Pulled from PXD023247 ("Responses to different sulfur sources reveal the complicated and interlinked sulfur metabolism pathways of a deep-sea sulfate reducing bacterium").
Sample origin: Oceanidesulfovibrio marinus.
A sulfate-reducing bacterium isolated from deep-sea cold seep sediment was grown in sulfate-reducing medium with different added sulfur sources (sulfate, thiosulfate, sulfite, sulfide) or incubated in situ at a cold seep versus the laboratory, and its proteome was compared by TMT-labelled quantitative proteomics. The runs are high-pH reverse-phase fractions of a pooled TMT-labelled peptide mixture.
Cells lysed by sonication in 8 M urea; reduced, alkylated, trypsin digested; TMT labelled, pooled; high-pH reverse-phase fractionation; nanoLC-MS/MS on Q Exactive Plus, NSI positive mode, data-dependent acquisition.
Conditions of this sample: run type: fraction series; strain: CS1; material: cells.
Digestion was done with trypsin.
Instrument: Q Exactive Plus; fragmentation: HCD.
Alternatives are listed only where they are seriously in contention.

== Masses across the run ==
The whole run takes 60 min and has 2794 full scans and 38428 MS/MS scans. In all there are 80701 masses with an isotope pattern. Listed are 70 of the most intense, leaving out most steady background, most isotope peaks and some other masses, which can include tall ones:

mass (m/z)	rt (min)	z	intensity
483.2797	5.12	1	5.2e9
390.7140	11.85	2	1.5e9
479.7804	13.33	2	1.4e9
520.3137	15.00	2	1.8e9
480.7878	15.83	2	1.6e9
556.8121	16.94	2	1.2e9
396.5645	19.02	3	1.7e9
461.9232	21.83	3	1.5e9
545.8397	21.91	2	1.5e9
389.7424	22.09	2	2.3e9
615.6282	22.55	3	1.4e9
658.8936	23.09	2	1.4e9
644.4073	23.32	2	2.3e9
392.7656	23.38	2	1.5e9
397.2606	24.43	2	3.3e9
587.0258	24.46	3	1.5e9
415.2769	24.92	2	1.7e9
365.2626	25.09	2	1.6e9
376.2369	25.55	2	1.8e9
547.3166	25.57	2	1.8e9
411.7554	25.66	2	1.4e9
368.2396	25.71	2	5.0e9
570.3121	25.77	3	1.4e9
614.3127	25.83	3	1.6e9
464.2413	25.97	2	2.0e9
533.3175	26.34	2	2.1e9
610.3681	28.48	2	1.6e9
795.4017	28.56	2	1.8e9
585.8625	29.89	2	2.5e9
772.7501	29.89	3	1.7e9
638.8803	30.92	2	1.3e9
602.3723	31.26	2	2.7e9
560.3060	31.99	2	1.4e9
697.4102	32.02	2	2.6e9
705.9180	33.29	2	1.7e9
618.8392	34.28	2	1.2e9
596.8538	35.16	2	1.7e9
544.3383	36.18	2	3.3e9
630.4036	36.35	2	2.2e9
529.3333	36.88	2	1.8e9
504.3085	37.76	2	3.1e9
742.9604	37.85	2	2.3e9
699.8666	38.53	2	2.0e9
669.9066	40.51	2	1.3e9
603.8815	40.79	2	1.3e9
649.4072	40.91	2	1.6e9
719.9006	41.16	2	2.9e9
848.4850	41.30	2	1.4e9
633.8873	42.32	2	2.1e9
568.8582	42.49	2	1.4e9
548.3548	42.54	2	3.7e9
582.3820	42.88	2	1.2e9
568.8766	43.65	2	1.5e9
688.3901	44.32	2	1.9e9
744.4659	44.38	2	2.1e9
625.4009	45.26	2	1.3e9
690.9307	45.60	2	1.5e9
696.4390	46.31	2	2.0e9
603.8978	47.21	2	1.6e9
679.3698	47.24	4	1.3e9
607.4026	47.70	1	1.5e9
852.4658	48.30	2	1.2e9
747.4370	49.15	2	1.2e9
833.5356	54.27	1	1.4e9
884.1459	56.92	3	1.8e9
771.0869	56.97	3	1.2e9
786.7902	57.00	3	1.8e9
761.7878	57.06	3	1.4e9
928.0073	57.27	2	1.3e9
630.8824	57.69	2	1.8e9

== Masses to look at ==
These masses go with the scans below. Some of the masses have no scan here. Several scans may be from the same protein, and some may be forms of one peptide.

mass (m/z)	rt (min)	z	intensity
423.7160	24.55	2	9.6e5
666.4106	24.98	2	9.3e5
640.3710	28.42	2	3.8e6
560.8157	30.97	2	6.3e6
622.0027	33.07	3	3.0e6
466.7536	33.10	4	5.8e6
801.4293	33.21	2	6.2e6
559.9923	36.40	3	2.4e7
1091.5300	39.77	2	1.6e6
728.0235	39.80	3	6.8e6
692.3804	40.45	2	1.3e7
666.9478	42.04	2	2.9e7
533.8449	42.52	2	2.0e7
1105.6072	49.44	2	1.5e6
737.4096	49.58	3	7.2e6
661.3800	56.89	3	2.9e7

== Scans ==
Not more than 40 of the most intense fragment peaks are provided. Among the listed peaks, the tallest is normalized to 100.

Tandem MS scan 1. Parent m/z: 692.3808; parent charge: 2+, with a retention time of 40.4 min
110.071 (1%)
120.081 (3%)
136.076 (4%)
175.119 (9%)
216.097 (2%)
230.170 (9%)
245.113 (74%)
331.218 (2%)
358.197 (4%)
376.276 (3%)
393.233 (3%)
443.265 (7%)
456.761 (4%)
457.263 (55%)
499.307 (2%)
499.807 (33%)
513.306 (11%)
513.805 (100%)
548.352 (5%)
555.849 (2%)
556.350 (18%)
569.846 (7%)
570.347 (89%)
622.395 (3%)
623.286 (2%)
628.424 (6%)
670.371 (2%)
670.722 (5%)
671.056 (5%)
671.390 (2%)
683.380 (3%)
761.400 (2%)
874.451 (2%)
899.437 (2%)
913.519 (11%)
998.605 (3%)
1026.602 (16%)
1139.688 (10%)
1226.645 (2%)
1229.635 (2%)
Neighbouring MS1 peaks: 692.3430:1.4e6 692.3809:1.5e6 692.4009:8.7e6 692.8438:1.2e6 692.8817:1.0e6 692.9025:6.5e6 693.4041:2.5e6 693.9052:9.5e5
Peptide call: [TMT6plex]-TFTMASVIER - 60%; or something else - 40%
Peak identities: [(120.081, "imm. F"), (175.119, "y(1)"), (230.170, "tag ion"), (331.218, "b(1)"), (683.380, "prec-H2O++")]

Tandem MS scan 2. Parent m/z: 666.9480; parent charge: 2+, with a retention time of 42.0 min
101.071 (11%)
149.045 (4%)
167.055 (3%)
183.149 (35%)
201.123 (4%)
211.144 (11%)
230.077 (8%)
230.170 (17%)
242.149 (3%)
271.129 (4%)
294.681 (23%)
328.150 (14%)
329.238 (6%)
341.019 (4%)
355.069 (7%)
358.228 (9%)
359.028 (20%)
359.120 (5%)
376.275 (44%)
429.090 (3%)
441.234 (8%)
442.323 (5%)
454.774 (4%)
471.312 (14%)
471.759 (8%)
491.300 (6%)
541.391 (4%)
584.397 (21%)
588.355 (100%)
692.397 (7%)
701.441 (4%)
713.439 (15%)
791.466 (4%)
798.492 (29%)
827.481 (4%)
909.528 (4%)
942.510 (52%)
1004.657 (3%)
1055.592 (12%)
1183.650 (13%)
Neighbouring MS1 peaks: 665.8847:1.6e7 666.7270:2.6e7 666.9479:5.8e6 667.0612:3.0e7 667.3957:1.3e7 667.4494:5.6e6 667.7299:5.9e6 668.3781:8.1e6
Peptide call: [TMT6plex]-VLVTTLTK[TMT6plex] - 90%
Peak identities: [(230.170, "tag ion"), (329.238, "b(1)"), (376.275, "y(1)"), (442.323, "b(2)"), (541.391, "b(3)"), (1004.657, "y(7)")]

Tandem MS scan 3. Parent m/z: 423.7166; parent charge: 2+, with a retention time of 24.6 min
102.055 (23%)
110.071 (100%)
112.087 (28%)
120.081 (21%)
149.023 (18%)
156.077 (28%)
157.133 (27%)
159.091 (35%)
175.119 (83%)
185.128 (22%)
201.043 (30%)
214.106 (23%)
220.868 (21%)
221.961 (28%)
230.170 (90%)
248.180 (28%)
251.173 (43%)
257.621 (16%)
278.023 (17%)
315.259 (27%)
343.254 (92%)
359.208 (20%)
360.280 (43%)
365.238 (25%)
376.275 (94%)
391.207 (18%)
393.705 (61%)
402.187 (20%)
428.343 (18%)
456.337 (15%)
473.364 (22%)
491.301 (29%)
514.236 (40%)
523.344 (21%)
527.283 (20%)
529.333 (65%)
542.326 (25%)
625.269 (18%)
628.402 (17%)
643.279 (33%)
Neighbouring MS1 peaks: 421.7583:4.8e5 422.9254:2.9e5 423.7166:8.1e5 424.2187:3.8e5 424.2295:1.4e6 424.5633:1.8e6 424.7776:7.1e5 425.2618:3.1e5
Peptide call: not identified

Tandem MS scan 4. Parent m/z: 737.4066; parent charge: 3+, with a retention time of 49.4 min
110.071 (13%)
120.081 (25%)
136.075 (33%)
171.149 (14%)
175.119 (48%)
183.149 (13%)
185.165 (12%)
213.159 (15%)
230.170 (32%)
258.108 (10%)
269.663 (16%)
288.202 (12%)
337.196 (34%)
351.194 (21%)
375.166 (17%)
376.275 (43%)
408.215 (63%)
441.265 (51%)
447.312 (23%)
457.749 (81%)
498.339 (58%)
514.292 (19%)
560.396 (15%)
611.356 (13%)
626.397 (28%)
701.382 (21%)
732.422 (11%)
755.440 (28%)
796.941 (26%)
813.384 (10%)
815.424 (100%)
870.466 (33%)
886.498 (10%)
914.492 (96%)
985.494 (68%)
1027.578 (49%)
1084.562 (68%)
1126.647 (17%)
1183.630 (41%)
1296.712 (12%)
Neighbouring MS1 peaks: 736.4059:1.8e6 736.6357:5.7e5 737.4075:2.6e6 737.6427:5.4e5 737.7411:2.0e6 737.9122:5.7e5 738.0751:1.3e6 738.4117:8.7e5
Peptide call: [TMT6plex]-PNPYNVLVVDDEQPILR - 99%
Peak identities: [(136.075, "imm. Y"), (175.119, "y(1)"), (185.165, "internal VL-CO"), (213.159, "internal VL"), (230.170, "tag ion"), (258.108, "internal EQ"), (288.202, "y(2)"), (375.166, "internal NPY"), (441.265, "b(2)"), (498.339, "y(4)"), (626.397, "y(5)"), (701.382, "b(4)"), (755.440, "y(6)"), (815.424, "b(5)"), (870.466, "y(7)"), (886.498, "a(6)"), (914.492, "b(6)"), (985.494, "y(8)"), (1027.578, "b(7)"), (1084.562, "y(9)"), (1126.647, "b(8)"), (1183.630, "y(10)"), (1296.712, "y(11)")]

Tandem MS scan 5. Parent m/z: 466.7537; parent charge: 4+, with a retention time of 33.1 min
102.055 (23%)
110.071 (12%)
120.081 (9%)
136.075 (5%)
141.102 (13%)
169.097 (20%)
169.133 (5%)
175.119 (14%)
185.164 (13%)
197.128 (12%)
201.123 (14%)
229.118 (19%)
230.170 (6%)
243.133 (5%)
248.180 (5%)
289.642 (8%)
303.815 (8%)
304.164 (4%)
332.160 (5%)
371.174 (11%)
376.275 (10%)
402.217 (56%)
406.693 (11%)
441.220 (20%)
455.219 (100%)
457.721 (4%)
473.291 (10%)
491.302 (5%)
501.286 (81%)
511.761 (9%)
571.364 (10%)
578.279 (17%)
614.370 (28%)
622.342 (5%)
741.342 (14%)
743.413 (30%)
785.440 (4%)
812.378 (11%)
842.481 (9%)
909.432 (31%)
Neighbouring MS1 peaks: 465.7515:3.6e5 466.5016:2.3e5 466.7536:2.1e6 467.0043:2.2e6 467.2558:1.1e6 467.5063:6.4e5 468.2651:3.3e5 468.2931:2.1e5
Peptide call: [TMT6plex]-GDVLEVIPAYHHER - 99%
Peak identities: [(102.055, "imm. E"), (110.071, "imm. H"), (136.075, "imm. Y"), (141.102, "internal PA-CO"), (169.097, "internal PA"), (175.119, "y(1)"), (201.123, "internal EV-CO"), (229.118, "internal EV"), (230.170, "tag ion"), (243.133, "internal LE"), (289.642, "y(4)++"), (303.815, "y(7)+++"), (304.164, "y(2)"), (332.160, "internal PAY"), (371.174, "y(5)++"), (402.217, "b(2)"), (406.693, "y(6)++"), (441.220, "y(3)"), (455.219, "y(7)++"), (473.291, "a(3)"), (501.286, "b(3)"), (511.761, "y(8)++"), (578.279, "y(4)"), (614.370, "b(4)"), (741.342, "y(5)"), (743.413, "b(5)"), (812.378, "y(6)"), (842.481, "b(6)"), (909.432, "y(7)")]

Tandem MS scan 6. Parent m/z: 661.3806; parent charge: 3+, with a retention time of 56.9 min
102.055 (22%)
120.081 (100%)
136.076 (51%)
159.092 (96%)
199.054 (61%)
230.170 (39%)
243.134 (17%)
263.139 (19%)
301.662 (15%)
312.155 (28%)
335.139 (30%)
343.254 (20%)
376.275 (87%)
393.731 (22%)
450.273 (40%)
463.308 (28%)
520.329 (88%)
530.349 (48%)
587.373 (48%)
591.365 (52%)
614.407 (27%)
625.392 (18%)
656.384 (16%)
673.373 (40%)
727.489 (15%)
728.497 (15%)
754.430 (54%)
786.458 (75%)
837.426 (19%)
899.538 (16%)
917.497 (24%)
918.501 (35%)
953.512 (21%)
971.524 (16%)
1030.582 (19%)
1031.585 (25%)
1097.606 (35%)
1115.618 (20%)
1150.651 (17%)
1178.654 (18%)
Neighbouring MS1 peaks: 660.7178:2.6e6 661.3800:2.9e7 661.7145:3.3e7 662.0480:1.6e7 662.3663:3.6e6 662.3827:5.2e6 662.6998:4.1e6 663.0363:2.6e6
Peptide call: [TMT6plex]-ELSNILESIYAGSK[TMT6plex] - 98%
Peak identities: [(102.055, "imm. E"), (136.076, "imm. Y"), (230.170, "tag ion"), (376.275, "y(1)"), (463.308, "y(2)"), (520.329, "y(3)"), (591.365, "y(4)"), (673.373, "b(4)"), (754.430, "y(5)"), (786.458, "b(5)"), (899.538, "b(6)"), (1097.606, "b(8)-H2O"), (1115.618, "b(8)"), (1178.654, "y(9)-H2O")]

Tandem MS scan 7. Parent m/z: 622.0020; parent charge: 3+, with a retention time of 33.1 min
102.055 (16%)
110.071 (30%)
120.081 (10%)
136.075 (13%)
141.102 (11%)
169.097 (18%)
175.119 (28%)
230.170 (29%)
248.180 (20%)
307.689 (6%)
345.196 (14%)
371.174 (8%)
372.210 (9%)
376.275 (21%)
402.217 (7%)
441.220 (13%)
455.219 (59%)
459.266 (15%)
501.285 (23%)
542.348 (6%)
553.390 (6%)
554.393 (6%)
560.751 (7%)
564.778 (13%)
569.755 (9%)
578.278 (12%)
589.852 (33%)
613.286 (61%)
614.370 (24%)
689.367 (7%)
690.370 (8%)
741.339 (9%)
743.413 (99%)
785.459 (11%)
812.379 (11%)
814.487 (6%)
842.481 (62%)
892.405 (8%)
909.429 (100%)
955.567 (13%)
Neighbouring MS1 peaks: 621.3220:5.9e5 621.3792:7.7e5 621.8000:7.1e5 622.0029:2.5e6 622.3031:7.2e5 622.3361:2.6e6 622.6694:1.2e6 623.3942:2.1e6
Same neutral mass as scan 5, in a different charge state and at about the same time. Shared peaks include scan 5's y(1), y(3), y(4), y(5), y(5)++, y(6), y(7) and y(7)++.
Peptide call: [TMT6plex]-GDVLEVIPAYHHER - 98%
Peak identities: [(102.055, "imm. E"), (110.071, "imm. H"), (136.075, "imm. Y"), (141.102, "internal PA-CO"), (169.097, "internal PA"), (175.119, "y(1)"), (230.170, "tag ion"), (371.174, "y(5)++"), (402.217, "b(2)"), (441.220, "y(3)"), (455.219, "y(7)++"), (501.285, "b(3)"), (578.278, "y(4)"), (614.370, "b(4)"), (741.339, "y(5)"), (743.413, "b(5)"), (812.379, "y(6)"), (814.487, "a(6)"), (842.481, "b(6)"), (892.405, "y(7)-NH3"), (909.429, "y(7)"), (955.567, "b(7)")]

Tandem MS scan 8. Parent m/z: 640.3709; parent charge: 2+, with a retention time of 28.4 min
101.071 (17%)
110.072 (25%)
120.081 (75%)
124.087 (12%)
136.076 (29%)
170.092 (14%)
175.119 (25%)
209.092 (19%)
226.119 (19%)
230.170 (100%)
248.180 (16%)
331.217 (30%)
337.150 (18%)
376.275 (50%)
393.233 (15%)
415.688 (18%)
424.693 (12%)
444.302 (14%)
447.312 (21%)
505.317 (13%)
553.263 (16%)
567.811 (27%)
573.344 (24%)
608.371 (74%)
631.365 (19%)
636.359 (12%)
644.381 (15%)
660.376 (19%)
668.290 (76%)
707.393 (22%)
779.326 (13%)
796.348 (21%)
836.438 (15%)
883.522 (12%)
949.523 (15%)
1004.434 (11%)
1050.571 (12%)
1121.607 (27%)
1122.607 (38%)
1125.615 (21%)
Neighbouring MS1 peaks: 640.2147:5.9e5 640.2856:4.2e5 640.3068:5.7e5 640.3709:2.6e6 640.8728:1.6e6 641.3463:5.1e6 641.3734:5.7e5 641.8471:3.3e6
Peptide call: [TMT6plex]-TLEAMEK[TMT6plex] - 99%
Peak identities: [(230.170, "tag ion"), (331.217, "b(1)"), (376.275, "y(1)"), (444.302, "b(2)"), (505.317, "y(2)"), (573.344, "b(3)"), (631.365, "prec-H2O++"), (636.359, "y(3)"), (644.381, "b(4)"), (707.393, "y(4)"), (836.438, "y(5)"), (949.523, "y(6)")]

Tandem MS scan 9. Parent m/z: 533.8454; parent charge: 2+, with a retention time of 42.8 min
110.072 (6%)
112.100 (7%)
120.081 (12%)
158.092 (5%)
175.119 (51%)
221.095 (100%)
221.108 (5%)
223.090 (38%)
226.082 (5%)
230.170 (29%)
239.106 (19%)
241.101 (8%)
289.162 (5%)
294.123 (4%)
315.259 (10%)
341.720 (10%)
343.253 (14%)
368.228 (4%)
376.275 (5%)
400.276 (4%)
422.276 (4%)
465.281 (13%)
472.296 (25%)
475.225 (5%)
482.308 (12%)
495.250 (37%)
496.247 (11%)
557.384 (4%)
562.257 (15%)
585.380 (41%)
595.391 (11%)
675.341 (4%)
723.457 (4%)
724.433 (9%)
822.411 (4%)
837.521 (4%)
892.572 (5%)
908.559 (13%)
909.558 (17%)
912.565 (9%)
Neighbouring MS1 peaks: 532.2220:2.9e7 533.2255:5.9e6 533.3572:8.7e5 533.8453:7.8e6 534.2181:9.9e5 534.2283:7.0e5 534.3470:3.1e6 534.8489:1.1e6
Peptide call: [TMT6plex]-IEIPPLR - 25%; or [TMT6plex]-LELPPLR - 25%; or [TMT6plex]-LEIPPLR - 25%; or [TMT6plex]-IELPPLR - 25%
These differ only by I and L, which have the same mass.
Peak identities (top candidate): [(158.092, "y(1)-NH3"), (175.119, "y(1)"), (230.170, "tag ion"), (315.259, "a(1)"), (343.253, "b(1)"), (368.228, "y(3)-NH3"), (465.281, "y(4)-NH3"), (472.296, "b(2)"), (482.308, "y(4)"), (557.384, "a(3)"), (585.380, "b(3)"), (595.391, "y(5)"), (724.433, "y(6)"), (892.572, "b(6)")]

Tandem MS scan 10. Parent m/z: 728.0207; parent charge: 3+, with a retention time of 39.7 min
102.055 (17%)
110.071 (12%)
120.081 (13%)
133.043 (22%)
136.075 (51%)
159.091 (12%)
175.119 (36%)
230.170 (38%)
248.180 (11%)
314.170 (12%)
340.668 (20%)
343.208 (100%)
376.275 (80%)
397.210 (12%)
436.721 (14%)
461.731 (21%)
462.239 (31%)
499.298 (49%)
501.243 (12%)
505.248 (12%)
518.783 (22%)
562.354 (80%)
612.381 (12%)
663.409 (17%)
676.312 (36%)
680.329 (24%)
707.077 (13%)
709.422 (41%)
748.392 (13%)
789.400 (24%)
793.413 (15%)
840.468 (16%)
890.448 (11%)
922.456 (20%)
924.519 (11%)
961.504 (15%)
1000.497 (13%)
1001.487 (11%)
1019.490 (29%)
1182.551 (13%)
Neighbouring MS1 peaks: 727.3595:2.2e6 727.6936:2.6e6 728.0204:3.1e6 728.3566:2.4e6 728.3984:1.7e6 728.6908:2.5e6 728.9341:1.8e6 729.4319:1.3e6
Peptide call: [TMT6plex]-MAEDLTEYC[Carbamidomethyl]NNLGVPAR - 99%
Peak identities: [(102.055, "imm. E"), (133.043, "imm. C(cam)"), (136.075, "imm. Y"), (175.119, "y(1)"), (230.170, "tag ion"), (343.208, "y(3)"), (499.298, "y(5)"), (612.381, "y(6)"), (676.312, "b(4)"), (789.400, "b(5)"), (840.468, "y(8)"), (890.448, "b(6)"), (1000.497, "y(9)"), (1001.487, "b(7)-H2O"), (1019.490, "b(7)"), (1182.551, "b(8)")]

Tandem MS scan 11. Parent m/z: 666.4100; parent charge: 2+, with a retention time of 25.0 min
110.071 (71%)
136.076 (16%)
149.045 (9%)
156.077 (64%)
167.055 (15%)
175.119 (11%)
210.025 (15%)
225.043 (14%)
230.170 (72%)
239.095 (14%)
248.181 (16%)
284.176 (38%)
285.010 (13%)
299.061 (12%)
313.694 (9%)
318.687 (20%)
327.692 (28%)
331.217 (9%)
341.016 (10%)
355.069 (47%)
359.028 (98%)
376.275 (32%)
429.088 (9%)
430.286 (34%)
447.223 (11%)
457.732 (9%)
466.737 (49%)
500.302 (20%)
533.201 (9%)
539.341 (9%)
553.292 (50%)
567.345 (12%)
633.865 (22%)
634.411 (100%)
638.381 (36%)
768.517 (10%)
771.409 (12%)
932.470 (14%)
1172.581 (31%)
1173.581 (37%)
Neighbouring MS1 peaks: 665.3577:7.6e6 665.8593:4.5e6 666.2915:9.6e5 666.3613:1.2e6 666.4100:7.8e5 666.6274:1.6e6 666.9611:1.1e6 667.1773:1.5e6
Peptide call: no peptide assigned

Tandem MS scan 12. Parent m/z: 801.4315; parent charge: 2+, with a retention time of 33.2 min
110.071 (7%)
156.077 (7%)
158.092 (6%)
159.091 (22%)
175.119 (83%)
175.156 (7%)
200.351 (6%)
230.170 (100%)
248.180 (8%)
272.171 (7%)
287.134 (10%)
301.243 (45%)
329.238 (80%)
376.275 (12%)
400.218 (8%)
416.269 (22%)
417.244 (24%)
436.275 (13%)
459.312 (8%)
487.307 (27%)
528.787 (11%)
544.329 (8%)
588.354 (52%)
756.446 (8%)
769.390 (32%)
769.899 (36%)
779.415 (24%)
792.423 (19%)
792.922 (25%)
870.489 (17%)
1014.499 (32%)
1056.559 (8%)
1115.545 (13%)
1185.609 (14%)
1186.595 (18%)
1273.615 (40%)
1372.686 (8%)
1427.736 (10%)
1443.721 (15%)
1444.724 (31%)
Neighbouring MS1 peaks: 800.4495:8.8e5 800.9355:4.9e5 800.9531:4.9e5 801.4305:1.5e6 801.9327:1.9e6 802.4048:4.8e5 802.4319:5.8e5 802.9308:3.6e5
Peptide call: [TMT6plex]-VSATPANWEIER - 99%
Peak identities: [(158.092, "y(1)-NH3"), (159.091, "imm. W"), (175.119, "y(1)"), (230.170, "tag ion"), (287.134, "y(2)-NH3"), (301.243, "a(1)"), (329.238, "b(1)"), (400.218, "y(3)-NH3"), (416.269, "b(2)"), (417.244, "y(3)"), (459.312, "a(3)"), (487.307, "b(3)"), (588.354, "b(4)"), (756.446, "b(6)"), (792.423, "prec-H2O++"), (792.922, "prec-H2O++ 13C"), (870.489, "b(7)"), (1014.499, "y(8)"), (1056.559, "b(8)"), (1115.545, "y(9)"), (1185.609, "b(9)"), (1273.615, "y(11)"), (1427.736, "b(11)")]

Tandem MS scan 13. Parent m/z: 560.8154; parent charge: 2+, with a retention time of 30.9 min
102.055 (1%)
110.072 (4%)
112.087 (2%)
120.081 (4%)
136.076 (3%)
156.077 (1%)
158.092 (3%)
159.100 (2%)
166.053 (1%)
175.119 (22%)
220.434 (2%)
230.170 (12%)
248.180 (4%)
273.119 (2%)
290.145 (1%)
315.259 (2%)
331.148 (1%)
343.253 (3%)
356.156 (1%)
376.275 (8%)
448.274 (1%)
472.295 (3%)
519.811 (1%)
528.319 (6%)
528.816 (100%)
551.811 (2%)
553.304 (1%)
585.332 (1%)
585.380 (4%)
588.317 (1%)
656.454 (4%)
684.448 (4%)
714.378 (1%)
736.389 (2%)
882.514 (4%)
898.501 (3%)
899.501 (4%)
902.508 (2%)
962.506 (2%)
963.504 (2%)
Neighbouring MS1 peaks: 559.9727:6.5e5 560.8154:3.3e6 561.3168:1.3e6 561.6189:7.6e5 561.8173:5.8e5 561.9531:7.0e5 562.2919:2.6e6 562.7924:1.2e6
Peptide call: [TMT6plex]-LELVM[Oxidation]DR - 99%
Peak identities: [(102.055, "imm. E"), (112.087, "imm. R-NH3"), (158.092, "y(1)-NH3"), (175.119, "y(1)"), (230.170, "tag ion"), (273.119, "y(2)-NH3"), (290.145, "y(2)"), (315.259, "a(1)"), (343.253, "b(1)"), (472.295, "b(2)"), (528.816, "prec-CH4SO++"), (551.811, "prec-H2O++"), (585.332, "y(5)-CH4SO"), (585.380, "b(3)"), (656.454, "a(4)"), (684.448, "b(4)"), (714.378, "y(6)-CH4SO"), (882.514, "b(6)-CH4SO")]

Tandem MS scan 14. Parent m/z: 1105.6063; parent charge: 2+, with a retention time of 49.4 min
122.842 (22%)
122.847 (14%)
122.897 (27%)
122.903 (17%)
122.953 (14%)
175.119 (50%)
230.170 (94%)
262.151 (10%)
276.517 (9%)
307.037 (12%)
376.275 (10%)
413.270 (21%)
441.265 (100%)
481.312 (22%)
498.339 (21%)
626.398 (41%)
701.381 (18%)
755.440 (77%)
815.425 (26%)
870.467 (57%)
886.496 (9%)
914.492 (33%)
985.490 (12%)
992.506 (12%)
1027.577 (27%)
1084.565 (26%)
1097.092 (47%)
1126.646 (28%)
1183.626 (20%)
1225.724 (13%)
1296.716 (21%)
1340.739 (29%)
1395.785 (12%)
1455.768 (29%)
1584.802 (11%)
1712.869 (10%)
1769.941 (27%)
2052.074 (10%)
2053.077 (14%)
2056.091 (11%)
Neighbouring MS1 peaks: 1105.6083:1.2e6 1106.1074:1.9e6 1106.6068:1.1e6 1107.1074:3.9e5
Same neutral mass as scan 4, in a different charge state and at about the same time. The peaks in common include scan 4's y(4), y(5), y(6), y(7), y(8), y(9), y(10) and y(11).
Peptide call: [TMT6plex]-PNPYNVLVVDDEQPILR - 99%
Peak identities: [(175.119, "y(1)"), (230.170, "tag ion"), (413.270, "a(2)"), (441.265, "b(2)"), (481.312, "y(4)-NH3"), (498.339, "y(4)"), (626.398, "y(5)"), (701.381, "b(4)"), (755.440, "y(6)"), (815.425, "b(5)"), (870.467, "y(7)"), (886.496, "a(6)"), (914.492, "b(6)"), (985.490, "y(8)"), (1027.577, "b(7)"), (1084.565, "y(9)"), (1097.092, "prec-NH3++"), (1126.646, "b(8)"), (1183.626, "y(10)"), (1225.724, "b(9)"), (1296.716, "y(11)"), (1340.739, "b(10)"), (1395.785, "y(12)"), (1455.768, "b(11)"), (1584.802, "b(12)"), (1712.869, "b(13)"), (1769.941, "y(15)")]

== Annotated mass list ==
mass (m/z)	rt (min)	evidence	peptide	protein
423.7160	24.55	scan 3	no label	-
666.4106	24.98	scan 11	no label	-
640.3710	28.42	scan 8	[TMT6plex]-TLEAMEK[TMT6plex]	Sigma-54-dependent Fis family transcriptional regulator (A0A6P1Z9N8)
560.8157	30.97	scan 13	[TMT6plex]-LELVM[Oxidation]DR	Sigma-54-dependent Fis family transcriptional regulator (A0A6P1Z9N8)
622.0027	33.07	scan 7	[TMT6plex]-GDVLEVIPAYHHER	uvrB
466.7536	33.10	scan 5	[TMT6plex]-GDVLEVIPAYHHER	uvrB
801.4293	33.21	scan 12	[TMT6plex]-VSATPANWEIER	uvrB
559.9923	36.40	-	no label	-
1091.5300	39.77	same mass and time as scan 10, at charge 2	[TMT6plex]-MAEDLTEYC[Carbamidomethyl]NNLGVPAR	uvrB
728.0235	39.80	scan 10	[TMT6plex]-MAEDLTEYC[Carbamidomethyl]NNLGVPAR	uvrB
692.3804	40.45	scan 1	[TMT6plex]-TFTMASVIER (uncertain)	uvrB, if the peptide is right
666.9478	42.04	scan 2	[TMT6plex]-VLVTTLTK[TMT6plex]	uvrB
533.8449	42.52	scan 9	[TMT6plex]-IEIPPLR (I or L uncertain)	Sigma-54-dependent Fis family transcriptional regulator (A0A6P1Z9N8)
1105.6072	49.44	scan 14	[TMT6plex]-PNPYNVLVVDDEQPILR	Sigma-54-dependent Fis family transcriptional regulator (A0A6P1Z9N8)
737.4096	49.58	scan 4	[TMT6plex]-PNPYNVLVVDDEQPILR	Sigma-54-dependent Fis family transcriptional regulator (A0A6P1Z9N8)
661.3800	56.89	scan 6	[TMT6plex]-ELSNILESIYAGSK[TMT6plex]	uvrB

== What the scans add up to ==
- Scans 2, 5, 6, 7, 10 and 12: 5 peptides of UvrABC system protein B (uvrB, A0A6P1ZIX3). These scans cover residues 197-210, 392-403, 449-456, 458-474 and 592-605 of its 675 residues. Scan 1 may belong here too.
- Scans 4, 8, 9, 13 and 14: 4 peptides of Sigma-54-dependent Fis family transcriptional regulator (DQK91_21600, A0A6P1Z9N8). These scans cover residues 2-18, 112-118, 311-317 and 406-412 of its 449 residues.